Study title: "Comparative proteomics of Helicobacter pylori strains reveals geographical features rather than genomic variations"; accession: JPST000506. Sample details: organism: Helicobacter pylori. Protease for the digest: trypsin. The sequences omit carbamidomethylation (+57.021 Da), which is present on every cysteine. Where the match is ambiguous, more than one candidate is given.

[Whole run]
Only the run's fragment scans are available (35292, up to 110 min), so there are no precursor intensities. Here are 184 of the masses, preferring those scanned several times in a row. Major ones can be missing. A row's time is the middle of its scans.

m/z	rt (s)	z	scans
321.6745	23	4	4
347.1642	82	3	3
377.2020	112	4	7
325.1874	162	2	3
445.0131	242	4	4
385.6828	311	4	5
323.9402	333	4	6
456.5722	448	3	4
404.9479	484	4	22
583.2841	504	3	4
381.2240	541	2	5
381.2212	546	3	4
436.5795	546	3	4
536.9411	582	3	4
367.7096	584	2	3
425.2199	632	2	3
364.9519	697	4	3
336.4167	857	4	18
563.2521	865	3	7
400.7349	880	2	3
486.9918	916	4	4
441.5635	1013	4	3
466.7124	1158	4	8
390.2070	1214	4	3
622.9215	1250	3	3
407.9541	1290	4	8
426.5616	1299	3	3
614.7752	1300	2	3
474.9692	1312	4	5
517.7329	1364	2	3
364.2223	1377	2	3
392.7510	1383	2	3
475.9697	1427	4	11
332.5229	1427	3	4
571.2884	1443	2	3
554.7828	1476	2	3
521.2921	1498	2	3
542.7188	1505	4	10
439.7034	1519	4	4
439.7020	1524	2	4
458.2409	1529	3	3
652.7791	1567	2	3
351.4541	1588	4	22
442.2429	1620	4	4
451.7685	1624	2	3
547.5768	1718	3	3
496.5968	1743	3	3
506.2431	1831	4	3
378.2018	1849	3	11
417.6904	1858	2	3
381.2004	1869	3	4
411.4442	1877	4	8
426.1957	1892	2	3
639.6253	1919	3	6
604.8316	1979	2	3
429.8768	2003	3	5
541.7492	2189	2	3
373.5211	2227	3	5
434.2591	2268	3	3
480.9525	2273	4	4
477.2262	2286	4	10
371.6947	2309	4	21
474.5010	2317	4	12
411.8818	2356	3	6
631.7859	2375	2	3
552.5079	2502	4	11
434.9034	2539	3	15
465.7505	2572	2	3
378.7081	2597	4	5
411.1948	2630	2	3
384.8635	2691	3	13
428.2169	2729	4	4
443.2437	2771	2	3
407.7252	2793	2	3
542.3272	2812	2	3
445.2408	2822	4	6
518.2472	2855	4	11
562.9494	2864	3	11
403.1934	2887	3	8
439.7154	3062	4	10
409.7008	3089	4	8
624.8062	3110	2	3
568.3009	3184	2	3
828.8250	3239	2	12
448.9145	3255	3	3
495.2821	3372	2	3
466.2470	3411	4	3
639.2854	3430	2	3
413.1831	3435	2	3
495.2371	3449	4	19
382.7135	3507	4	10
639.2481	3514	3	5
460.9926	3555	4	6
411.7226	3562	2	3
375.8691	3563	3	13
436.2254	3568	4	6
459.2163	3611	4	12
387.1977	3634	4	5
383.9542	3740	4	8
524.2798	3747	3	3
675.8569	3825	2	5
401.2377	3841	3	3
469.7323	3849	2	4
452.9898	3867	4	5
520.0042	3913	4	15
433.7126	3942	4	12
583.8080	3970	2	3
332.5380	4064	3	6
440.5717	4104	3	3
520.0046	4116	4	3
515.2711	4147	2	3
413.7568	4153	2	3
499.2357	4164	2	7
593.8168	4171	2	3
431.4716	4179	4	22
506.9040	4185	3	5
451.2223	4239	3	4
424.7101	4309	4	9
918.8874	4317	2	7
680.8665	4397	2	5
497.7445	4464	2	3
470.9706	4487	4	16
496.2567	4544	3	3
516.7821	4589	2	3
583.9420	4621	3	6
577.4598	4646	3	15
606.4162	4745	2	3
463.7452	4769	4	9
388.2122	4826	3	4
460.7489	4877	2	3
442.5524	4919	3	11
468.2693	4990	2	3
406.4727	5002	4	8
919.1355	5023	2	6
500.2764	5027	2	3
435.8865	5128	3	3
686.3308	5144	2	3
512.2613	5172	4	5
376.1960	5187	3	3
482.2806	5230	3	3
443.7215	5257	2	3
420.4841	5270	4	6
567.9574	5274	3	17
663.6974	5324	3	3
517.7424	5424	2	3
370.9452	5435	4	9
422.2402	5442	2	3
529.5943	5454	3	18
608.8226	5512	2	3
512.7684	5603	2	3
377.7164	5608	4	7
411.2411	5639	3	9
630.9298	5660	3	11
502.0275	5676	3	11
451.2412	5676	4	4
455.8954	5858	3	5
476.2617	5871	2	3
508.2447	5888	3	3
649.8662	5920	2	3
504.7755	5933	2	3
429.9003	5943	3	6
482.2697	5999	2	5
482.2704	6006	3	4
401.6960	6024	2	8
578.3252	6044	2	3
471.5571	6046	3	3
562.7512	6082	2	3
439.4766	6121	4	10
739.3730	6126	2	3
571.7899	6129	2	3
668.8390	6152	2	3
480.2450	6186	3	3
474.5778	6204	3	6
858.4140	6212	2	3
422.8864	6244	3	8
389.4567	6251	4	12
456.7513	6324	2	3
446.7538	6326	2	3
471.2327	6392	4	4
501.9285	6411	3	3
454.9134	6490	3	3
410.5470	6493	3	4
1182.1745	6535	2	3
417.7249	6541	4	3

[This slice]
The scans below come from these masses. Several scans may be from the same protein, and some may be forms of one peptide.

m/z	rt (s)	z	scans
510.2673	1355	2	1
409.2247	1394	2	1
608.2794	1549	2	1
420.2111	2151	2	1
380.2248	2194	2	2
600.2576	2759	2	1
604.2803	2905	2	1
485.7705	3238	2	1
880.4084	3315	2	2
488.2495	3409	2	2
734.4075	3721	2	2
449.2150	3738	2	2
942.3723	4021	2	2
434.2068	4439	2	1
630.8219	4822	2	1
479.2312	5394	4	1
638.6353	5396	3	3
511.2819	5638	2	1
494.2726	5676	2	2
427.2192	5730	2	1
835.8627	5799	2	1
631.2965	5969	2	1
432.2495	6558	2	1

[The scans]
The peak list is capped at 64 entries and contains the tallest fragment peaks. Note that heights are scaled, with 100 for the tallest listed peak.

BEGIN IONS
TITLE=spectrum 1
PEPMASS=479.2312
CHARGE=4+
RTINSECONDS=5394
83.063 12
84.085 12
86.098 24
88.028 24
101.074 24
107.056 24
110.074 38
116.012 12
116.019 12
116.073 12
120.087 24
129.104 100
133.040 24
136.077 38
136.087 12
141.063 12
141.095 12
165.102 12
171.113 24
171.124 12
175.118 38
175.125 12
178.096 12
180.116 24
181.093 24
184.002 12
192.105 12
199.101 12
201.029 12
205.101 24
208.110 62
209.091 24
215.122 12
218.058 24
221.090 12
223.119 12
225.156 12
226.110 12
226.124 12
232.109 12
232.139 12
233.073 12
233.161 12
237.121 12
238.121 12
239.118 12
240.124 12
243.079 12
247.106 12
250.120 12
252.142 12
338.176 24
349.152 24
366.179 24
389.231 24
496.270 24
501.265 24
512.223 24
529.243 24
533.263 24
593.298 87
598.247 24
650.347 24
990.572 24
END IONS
Best hit: QPASYCGCVGLKPTYGR [90%]
Annotated peaks: L/I immonium at 86.098, a1 at 101.074, C(cam) immonium at 133.040, Y immonium at 136.077, y1 at 175.118, b2-H2O at 208.110, b2-NH3 at 209.091, b2 at 226.124, y2 at 232.139, b4-H2O at 366.179, b5-H2O at 529.243, y5 at 593.298, y9 at 990.572

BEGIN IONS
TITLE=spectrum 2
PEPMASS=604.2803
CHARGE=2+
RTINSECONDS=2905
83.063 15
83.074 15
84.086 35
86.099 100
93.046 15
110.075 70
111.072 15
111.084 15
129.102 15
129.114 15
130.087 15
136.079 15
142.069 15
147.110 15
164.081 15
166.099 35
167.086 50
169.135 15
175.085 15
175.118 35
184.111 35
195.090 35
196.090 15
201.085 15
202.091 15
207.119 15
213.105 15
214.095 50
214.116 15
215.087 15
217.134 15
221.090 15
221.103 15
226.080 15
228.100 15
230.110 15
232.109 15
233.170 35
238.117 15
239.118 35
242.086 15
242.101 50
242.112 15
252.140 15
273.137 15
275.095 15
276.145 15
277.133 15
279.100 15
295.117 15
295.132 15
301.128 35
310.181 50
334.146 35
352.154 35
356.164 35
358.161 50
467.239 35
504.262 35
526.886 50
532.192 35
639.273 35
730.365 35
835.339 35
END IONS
Best hit: QMLMAEGHYK [90%]
Annotated peaks: L/I immonium at 86.099, y1-H2O at 129.102, y1-NH3 at 130.087, Y immonium at 136.079, y1 at 147.110, a2 at 232.109, b2-H2O at 242.101, y2 at 310.181, b3-NH3 at 356.164, y4 at 504.262

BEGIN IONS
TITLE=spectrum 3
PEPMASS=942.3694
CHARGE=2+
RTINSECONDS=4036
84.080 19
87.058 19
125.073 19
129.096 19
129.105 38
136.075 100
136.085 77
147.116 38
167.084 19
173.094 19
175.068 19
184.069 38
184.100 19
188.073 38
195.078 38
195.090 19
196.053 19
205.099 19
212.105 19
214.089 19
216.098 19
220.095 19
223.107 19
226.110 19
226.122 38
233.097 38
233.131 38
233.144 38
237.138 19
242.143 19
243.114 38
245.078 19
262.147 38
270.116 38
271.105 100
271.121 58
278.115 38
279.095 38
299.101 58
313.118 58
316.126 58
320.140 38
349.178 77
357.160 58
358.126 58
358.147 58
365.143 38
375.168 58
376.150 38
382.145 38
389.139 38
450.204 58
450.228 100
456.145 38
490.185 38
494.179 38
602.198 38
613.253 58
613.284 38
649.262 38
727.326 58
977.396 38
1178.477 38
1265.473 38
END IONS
Best hit: NPYDESSNSYNYTSDK [99%]
Annotated peaks: K-NH3 immonium at 84.080, a1 at 87.058, y1-H2O at 129.105, Y immonium at 136.075, y1 at 147.116, b2-NH3 at 195.078, b2 at 212.105, y2 at 262.147, y3 at 349.178, b3-H2O at 357.160, b3-NH3 at 358.147, int(NSY) at 365.143, b3 at 375.168, int(PYD) at 376.150, y4 at 450.228, b4 at 490.185, b5-NH3 at 602.198, y5 at 613.284, y6 at 727.326, y8 at 977.396, y10 at 1178.477

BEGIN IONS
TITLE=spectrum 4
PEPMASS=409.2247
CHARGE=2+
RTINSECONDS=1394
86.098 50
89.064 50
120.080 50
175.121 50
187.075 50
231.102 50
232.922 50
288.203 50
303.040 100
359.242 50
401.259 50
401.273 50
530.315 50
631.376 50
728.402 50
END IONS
Best hit: ADTEILR [90%] or GETIEIR [5%]
The evidence is split between these peptides.
Annotated peaks for the first candidate: L/I immonium at 86.098, y1 at 175.121, b2 at 187.075, int(TE) at 231.102, y2 at 288.203, y3 at 401.273, y4 at 530.315, y5 at 631.376, y6-H2O at 728.402

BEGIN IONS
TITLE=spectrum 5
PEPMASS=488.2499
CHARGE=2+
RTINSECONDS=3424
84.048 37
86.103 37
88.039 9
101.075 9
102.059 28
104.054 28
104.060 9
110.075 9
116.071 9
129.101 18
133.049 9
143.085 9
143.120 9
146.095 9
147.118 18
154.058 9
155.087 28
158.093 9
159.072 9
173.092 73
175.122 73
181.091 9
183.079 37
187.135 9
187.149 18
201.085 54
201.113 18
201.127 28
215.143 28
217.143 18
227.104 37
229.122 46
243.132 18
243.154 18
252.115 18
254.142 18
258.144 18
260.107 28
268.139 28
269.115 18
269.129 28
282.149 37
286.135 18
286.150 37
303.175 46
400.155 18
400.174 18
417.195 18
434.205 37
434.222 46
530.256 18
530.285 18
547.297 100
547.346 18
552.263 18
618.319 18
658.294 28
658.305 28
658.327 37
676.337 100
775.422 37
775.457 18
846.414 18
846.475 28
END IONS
Best hit: EAVELMQR [99%]
Annotated peaks: a1 at 102.059, M immonium at 104.054, y1-NH3 at 158.093, a2 at 173.092, y1 at 175.122, b2-H2O at 183.079, b2 at 201.085, int(VE-CO) at 201.127, int(EL-CO) at 215.143, int(VE) at 229.122, int(EL) at 243.132, int(MQ) at 260.107, b3-H2O at 282.149, y2-NH3 at 286.150, y2 at 303.175, y3-NH3 at 417.195, y3 at 434.222, y4-NH3 at 530.285, y4 at 547.297, y5-H2O at 658.327, y5 at 676.337, y6 at 775.422, y7 at 846.475

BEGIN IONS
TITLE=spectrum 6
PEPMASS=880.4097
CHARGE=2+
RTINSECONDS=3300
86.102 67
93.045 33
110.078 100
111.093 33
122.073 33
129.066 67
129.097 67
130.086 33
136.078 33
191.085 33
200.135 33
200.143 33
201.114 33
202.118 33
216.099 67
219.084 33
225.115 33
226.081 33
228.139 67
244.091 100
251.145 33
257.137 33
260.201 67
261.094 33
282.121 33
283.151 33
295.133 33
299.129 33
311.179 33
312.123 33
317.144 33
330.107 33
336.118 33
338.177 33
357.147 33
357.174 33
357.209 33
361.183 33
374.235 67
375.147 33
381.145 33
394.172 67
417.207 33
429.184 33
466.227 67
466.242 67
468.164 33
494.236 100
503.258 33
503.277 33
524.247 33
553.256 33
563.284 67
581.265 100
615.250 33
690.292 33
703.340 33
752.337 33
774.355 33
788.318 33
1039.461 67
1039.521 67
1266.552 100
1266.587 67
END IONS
Best hit: GADIHSQTTQSMENIK [99%]
Annotated peaks: b2 at 129.066, y1-NH3 at 130.086, a3 at 216.099, b3-H2O at 226.081, b3 at 244.091, y2 at 260.201, int(SQT-H2O) at 299.129, int(SQT) at 317.144, int(IHS) at 338.177, b4 at 357.174, y3-NH3 at 357.209, y3 at 374.235, a5 at 466.242, b5 at 494.236, y4 at 503.277, b6 at 581.265, y6-H2O at 703.340, b10 at 1039.461, y11 at 1266.587

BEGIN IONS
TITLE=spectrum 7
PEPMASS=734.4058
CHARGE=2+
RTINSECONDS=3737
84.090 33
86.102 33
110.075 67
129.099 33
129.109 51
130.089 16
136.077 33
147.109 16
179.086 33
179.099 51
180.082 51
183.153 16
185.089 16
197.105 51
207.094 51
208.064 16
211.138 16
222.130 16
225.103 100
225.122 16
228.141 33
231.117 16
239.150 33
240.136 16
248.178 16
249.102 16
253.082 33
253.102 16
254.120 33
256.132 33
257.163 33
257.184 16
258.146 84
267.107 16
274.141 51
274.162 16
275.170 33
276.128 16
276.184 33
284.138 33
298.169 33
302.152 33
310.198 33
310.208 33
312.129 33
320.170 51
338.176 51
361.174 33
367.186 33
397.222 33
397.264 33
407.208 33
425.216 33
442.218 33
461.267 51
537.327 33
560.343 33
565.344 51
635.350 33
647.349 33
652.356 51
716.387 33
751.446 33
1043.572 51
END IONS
Best hit: ISHSPLVSSVSVQK [99%]
Annotated peaks: y1-H2O at 129.099, y1-NH3 at 130.089, y1 at 147.109, y2-NH3 at 258.146, int(VSS) at 274.141, y2 at 275.170, int(SPL) at 298.169, a3 at 310.198, int(PLV) at 310.208, int(SHS) at 312.129, b3-H2O at 320.170, b3 at 338.176, int(SSVS) at 361.174, a4 at 397.222, b4-H2O at 407.208, b4 at 425.216, y4 at 461.267, y5 at 560.343, b6 at 635.350, y6 at 647.349, b13-H2O^2+ at 652.356, b7-H2O at 716.387, y10 at 1043.572

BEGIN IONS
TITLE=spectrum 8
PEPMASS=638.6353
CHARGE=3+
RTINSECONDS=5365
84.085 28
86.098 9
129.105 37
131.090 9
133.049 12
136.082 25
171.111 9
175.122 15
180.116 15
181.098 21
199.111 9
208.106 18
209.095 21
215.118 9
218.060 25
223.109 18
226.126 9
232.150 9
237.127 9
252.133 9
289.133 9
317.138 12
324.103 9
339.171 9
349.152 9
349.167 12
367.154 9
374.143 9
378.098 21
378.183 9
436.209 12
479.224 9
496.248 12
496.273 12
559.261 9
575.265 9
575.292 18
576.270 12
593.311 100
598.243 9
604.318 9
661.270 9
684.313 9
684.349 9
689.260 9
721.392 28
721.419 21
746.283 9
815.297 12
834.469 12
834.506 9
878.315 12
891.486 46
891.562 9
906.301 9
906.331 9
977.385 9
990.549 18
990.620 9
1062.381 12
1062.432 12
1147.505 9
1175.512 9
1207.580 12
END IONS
The same neutral mass as scan 1, at another charge and at about the same time. Shared peaks include scan 1's b2, y1 and y5.
Best hit: QPASYCGCVGLKPTYGR [99%]
Annotated peaks: L/I immonium at 86.098, int(GL) at 171.111, y1 at 175.122, int(PT-H2O) at 181.098, int(PT) at 199.111, b2-H2O at 208.106, b2-NH3 at 209.095, y2-NH3 at 215.118, int(CG) at 218.060, b2 at 226.126, y2 at 232.150, int(YC) at 324.103, b4-NH3 at 367.154, int(GCVG) at 374.143, y3-NH3 at 378.183, y4-NH3 at 479.224, y4 at 496.248, y5-H2O at 575.292, y5-NH3 at 576.270, y5 at 593.311, y11^2+ at 604.318, y12^2+ at 684.349, b6-H2O at 689.260, y6 at 721.392, b7-H2O at 746.283, y7 at 834.469, y8 at 891.486, b8-H2O at 906.331, y9 at 990.549, b10-H2O at 1062.432, b11-H2O at 1175.512, y11 at 1207.580

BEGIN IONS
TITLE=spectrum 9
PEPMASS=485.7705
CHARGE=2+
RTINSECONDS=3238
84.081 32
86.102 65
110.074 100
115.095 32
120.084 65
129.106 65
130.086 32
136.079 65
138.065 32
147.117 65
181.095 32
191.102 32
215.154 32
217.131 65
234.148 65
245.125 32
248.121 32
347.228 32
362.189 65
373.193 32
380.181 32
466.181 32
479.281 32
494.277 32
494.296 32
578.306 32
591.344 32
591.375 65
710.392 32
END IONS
Best hit: EIHPFISK [99%]
Annotated peaks: K-NH3 immonium at 84.081, H immonium at 110.074, y1-NH3 at 130.086, y1 at 147.117, y2 at 234.148, y3 at 347.228, b3-H2O at 362.189, b3 at 380.181, y4 at 494.296, y5 at 591.344, y6-H2O at 710.392

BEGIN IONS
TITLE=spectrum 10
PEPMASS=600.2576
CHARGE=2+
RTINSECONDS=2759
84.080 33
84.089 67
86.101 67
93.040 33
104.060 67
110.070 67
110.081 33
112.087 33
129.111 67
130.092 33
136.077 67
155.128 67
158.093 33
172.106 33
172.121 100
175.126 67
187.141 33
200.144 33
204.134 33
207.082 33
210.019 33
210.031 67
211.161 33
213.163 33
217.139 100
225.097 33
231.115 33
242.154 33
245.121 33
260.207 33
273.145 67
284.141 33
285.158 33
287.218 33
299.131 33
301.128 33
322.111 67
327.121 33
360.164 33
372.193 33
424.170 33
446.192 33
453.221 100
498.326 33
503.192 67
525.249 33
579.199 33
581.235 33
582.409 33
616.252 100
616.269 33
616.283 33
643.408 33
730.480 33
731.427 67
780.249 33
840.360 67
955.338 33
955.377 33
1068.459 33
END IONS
Best hit: MIDSHYYDR [99%]
Annotated peaks: H immonium at 110.070, R-NH3 immonium at 112.087, R immonium at 129.111, Y immonium at 136.077, y1-NH3 at 158.093, y1 at 175.126, a2 at 217.139, b3 at 360.164, y3 at 453.221, int(DSHY) at 503.192, y4 at 616.269, y6 at 840.360, y7 at 955.377, y8 at 1068.459

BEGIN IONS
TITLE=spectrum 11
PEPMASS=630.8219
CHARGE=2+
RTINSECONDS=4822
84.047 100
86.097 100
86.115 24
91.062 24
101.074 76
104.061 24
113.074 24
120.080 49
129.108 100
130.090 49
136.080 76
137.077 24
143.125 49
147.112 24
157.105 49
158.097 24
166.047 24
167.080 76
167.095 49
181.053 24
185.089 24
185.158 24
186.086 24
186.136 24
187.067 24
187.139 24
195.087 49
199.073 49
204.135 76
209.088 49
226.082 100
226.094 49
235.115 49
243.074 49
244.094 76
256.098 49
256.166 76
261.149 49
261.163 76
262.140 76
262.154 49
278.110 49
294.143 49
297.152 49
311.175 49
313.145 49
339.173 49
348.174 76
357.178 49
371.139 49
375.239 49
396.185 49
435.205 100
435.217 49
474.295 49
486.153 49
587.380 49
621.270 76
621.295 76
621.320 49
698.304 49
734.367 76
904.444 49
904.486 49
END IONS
Best hit: ENIGIIGESGSGK [99%]
Annotated peaks: E-H2O immonium at 84.047, L/I immonium at 86.097, y1-NH3 at 130.090, y1 at 147.112, y2 at 204.135, b2-H2O at 226.082, b2 at 244.094, b3-H2O at 339.173, y4 at 348.174, b3 at 357.178, b4-H2O at 396.185, y5 at 435.217, y7 at 621.295, y8 at 734.367, y10 at 904.486

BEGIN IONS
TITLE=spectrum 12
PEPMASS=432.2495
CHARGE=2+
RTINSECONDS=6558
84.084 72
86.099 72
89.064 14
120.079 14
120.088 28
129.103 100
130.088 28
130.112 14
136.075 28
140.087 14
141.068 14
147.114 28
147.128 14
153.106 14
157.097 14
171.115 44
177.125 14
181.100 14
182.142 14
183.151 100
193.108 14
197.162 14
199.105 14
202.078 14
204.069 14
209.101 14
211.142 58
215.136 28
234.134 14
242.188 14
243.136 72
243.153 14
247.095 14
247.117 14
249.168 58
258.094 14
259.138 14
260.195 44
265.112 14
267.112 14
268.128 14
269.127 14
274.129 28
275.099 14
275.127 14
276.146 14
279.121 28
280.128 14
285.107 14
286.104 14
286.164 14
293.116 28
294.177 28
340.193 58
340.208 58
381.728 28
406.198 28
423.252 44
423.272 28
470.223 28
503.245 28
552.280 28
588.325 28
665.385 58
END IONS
Best hit: TPLEYLK [99%]
Annotated peaks: L/I immonium at 86.099, y1-H2O at 129.103, y1-NH3 at 130.088, Y immonium at 136.075, y1 at 147.114, a2 at 171.115, b2-H2O at 181.100, b2 at 199.105, y2-H2O at 242.188, y2 at 260.195, b3-H2O at 294.177, y6^2+ at 381.728, int(LEY) at 406.198, y3 at 423.252, int(PLEY) at 503.245, y5 at 665.385

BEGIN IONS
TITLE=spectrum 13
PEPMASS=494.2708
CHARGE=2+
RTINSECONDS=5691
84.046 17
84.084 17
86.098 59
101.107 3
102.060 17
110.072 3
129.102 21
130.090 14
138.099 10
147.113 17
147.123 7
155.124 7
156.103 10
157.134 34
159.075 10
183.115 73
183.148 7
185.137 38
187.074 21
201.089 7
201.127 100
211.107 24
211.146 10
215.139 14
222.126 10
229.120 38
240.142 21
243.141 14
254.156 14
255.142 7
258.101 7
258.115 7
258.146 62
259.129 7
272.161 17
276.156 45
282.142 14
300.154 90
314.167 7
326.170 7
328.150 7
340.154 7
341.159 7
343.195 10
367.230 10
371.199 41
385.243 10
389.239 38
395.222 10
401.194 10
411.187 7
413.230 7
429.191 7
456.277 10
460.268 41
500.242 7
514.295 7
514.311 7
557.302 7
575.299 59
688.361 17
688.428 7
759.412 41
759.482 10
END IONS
Best hit: EVALDAIEK [99%]
Annotated peaks: E-H2O immonium at 84.046, L/I immonium at 86.098, K immonium at 101.107, y1-H2O at 129.102, y1-NH3 at 130.090, y1 at 147.113, int(DA-CO) at 159.075, int(DA) at 187.074, a2 at 201.127, b2-H2O at 211.107, y4-NH3^2+ at 222.126, b2 at 229.120, y2-H2O at 258.146, y2-NH3 at 259.129, a3 at 272.161, y2 at 276.156, b3-H2O at 282.142, b3 at 300.154, int(AIE) at 314.167, y7-H2O^2+ at 371.199, a4 at 385.243, y3 at 389.239, b4-H2O at 395.222, b4 at 413.230, int(DAIE) at 429.191, y4 at 460.268, y5-H2O at 557.302, y5 at 575.299, y6 at 688.361, y7 at 759.412

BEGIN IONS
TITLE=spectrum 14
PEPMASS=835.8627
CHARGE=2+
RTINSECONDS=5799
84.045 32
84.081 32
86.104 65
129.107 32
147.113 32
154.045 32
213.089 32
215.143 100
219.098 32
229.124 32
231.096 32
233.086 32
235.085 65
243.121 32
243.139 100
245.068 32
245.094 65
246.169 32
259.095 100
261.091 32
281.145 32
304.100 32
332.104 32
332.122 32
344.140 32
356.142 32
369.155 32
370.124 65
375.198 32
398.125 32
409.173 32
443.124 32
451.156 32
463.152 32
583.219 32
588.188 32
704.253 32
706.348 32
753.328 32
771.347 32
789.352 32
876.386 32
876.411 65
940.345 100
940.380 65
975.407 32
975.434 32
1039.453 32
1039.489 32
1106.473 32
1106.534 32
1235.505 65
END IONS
Best hit: LEEEMVSM[+15.9949]SEDEVK [90%]
Annotated peaks: E-H2O immonium at 84.045, K-NH3 immonium at 84.081, y1 at 147.113, a2 at 215.143, b2 at 243.139, y6 at 706.348, y7-CH4SO at 789.352, y8-CH4SO at 876.386, y8 at 940.380, y9 at 1039.453

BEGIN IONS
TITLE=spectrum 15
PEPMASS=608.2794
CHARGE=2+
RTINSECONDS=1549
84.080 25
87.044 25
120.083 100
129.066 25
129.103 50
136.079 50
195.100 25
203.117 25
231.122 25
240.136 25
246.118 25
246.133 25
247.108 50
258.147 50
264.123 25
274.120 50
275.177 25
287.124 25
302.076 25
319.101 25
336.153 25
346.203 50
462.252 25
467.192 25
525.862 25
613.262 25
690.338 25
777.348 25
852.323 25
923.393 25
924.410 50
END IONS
Best hit: QYFSETNAQK [99%]
Annotated peaks: K-NH3 immonium at 84.080, F immonium at 120.083, y1-H2O at 129.103, y2-NH3 at 258.147, a2 at 264.123, b2-H2O at 274.120, y2 at 275.177, y3 at 346.203, y6 at 690.338, y7 at 777.348, b7-H2O at 852.323, b8-H2O at 923.393, y8 at 924.410

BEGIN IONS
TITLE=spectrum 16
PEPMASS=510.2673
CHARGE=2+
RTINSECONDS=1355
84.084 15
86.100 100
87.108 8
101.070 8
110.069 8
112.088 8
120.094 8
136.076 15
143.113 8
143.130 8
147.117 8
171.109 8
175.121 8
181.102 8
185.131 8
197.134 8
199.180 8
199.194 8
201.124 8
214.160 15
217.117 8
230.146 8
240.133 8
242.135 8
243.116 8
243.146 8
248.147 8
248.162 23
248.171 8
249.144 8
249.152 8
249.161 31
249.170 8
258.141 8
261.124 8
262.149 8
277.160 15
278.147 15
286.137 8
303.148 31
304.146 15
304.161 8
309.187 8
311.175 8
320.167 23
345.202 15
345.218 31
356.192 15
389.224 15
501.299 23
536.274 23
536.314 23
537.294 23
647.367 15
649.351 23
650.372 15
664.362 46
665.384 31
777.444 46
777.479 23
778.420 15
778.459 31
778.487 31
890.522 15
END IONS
Best hit: unassigned

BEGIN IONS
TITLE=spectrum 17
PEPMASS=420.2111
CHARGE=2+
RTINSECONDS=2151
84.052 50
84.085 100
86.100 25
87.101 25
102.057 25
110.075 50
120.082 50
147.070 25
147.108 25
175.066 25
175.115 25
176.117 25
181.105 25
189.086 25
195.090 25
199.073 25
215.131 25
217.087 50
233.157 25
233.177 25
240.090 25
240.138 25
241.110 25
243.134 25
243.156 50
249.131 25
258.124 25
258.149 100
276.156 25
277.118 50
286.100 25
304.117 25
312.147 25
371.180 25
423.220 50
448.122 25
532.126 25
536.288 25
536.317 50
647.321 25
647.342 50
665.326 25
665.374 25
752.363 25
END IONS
Best hit: SSELFEK [99%]
Annotated peaks: E immonium at 102.057, F immonium at 120.082, y1 at 147.108, b2 at 175.066, y2-H2O at 258.149, y2 at 276.156, b3-H2O at 286.100, b3 at 304.117, y3 at 423.220, y4 at 536.317, y5-H2O at 647.342, y5 at 665.374, y6 at 752.363

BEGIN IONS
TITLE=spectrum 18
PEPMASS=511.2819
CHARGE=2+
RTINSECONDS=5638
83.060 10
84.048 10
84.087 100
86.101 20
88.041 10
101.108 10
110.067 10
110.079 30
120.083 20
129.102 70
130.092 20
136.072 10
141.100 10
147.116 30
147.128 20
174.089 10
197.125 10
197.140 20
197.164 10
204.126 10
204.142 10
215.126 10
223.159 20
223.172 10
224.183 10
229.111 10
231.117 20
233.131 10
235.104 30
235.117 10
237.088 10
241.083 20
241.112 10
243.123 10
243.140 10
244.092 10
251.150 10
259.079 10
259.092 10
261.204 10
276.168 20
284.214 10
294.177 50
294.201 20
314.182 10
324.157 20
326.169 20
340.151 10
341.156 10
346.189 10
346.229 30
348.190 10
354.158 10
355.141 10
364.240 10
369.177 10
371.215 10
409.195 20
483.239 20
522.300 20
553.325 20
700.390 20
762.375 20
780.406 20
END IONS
Best hit: KLEELDFK [98%]
Annotated peaks: D immonium at 88.041, a1 at 101.108, F immonium at 120.083, y1-H2O at 129.102, y1 at 147.116, b2-H2O at 224.183, y2-H2O at 276.168, y2 at 294.177, y5^2+ at 326.169, b3 at 371.215, y3 at 409.195, b4-NH3 at 483.239, y4 at 522.300, y6-H2O at 762.375, y6 at 780.406

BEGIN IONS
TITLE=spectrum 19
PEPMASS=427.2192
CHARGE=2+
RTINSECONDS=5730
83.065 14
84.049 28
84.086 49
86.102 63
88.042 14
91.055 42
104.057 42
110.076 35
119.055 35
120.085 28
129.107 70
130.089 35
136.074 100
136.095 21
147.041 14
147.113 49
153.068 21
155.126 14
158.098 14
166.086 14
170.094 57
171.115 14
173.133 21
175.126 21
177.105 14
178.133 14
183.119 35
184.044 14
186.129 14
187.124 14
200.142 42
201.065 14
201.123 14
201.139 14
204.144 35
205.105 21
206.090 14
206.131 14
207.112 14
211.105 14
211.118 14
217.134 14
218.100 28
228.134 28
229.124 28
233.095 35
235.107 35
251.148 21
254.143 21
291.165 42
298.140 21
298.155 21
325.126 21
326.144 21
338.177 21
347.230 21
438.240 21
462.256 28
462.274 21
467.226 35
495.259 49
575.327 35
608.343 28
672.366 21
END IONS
Best hit: NMLGFSGK [99%]
Annotated peaks: y1-NH3 at 130.089, y1 at 147.113, y4-NH3^2+ at 211.105, a2 at 218.100, y3 at 291.165, y4 at 438.240, y5 at 495.259, y6 at 608.343

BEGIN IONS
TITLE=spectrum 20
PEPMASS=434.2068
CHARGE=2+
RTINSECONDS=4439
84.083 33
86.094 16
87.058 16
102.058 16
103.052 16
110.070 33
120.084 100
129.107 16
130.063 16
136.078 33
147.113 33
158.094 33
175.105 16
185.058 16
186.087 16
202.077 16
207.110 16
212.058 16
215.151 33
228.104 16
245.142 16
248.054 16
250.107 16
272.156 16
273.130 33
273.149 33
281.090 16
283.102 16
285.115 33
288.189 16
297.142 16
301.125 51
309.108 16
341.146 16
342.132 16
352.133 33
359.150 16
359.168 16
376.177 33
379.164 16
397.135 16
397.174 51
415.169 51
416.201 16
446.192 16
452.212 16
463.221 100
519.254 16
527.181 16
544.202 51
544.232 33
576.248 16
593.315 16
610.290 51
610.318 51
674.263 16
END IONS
Best hit: no confident match

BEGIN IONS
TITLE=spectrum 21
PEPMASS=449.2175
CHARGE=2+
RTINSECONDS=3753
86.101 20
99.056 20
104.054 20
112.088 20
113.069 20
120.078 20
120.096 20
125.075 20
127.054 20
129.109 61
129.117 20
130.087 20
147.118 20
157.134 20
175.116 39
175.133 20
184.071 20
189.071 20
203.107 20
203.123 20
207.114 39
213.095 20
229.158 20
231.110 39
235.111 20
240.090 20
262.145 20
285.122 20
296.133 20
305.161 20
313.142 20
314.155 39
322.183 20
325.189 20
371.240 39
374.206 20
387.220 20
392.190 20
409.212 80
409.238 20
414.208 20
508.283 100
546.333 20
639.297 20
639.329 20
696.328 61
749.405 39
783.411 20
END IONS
Best hit: GGSGMVSFR [99%]
Annotated peaks: M immonium at 104.054, R-NH3 immonium at 112.088, F immonium at 120.078, R immonium at 129.109, y1 at 175.116, b3-H2O at 184.071, y2-NH3 at 305.161, y2 at 322.183, y7^2+ at 392.190, y3 at 409.212, y4 at 508.283, y5 at 639.329, y6 at 696.328

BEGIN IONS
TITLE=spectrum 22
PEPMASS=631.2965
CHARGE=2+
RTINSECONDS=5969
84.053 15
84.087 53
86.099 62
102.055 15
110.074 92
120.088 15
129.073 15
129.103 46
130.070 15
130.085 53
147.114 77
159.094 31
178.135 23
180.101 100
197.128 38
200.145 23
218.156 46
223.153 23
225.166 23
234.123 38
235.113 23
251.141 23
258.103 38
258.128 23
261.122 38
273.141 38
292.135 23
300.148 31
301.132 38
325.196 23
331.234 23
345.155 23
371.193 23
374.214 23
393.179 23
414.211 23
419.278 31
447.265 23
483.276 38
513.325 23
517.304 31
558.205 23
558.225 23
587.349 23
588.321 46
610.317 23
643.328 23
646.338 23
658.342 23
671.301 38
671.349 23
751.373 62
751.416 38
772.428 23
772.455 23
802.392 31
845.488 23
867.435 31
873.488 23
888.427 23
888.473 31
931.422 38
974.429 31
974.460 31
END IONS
Best hit: TWGMQHFAQR [90%]
Annotated peaks: H immonium at 110.074, W immonium at 159.094, b3 at 345.155, y3 at 374.214, y5 at 658.342, y8 at 974.460

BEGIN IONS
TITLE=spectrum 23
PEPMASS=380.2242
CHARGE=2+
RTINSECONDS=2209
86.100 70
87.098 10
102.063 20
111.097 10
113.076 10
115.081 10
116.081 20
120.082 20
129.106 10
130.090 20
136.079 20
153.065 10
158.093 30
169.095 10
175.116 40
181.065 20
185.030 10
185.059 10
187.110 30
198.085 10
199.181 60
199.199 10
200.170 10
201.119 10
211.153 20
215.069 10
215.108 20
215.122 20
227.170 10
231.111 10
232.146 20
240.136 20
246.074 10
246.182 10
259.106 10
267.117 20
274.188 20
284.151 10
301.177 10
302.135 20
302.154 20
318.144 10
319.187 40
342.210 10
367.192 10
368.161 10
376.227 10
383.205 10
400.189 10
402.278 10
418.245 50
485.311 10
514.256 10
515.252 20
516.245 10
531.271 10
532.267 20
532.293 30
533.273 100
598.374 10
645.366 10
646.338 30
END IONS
Best hit: LLDVSGR [99%]
Annotated peaks: L/I immonium at 86.100, y1-NH3 at 158.093, y1 at 175.116, a2 at 199.181, y4-NH3^2+ at 201.119, y2-NH3 at 215.108, b2 at 227.170, y2 at 232.146, y3-H2O at 301.177, int(DVS) at 302.135, y3-NH3 at 302.154, y3 at 319.187, b3 at 342.210, y4 at 418.245, y5-H2O at 515.252, y5-NH3 at 516.245, y5 at 533.273, y6 at 646.338

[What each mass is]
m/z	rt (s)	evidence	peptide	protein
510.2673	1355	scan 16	not assigned	-
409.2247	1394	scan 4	ADTEILR	Class II aldolase/adducin N-terminal domain-containing protein (A0AAN1K363)
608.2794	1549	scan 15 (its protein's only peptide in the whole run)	QYFSETNAQK	hpyIM (rests on one peptide)
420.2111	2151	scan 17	SSELFEK	coaD
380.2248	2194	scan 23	LLDVSGR	NFACT protein RNA binding domain-containing protein (A0AAD1G399)
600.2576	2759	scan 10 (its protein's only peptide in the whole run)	MIDSHYYDR	Quinolinate synthase (A0A6F8EMQ2) (rests on one peptide)
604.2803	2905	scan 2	QMLMAEGHYK	SurA protein (A0ABD6HJ24)
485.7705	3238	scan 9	EIHPFISK	a variant or close relative of coaD
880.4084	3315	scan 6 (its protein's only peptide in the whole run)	GADIHSQTTQSMENIK	RidA family protein (A0A293SER6) (or a close relative) (rests on one peptide)
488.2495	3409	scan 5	EAVELMQR	Flagellar protein FlaG (A0AAE7P6Z0)
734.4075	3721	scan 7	ISHSPLVSSVSVQK	carA
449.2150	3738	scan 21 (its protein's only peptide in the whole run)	GGSGMVSFR	obg (rests on one peptide)
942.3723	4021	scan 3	NPYDESSNSYNYTSDK	Vacuolating cytotoxin domain-containing protein (A0AAE7P9E8)
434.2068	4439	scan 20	not assigned	-
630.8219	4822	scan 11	ENIGIIGESGSGK	ABC transporter ATP-binding protein (A0AAC8N1G2)
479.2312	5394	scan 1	QPASYCGCVGLKPTYGR	gatA
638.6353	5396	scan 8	QPASYCGCVGLKPTYGR	gatA
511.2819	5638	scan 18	KLEELDFK	Motility associated factor glycosyltransferase family protein (A0A7K1NYX0)
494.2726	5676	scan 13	EVALDAIEK	ileS
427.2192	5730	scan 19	NMLGFSGK	deoB
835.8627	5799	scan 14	LEEEMVSM[+15.9949]SEDEVK	ychF
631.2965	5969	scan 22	TWGMQHFAQR	guaA
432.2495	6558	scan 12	TPLEYLK	DUF262 domain-containing protein (A0A6F8ESV2)

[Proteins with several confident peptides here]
- Scans 9 and 17: 2 peptides of Phosphopantetheine adenylyltransferase (coaD, O26010) or of its close relatives.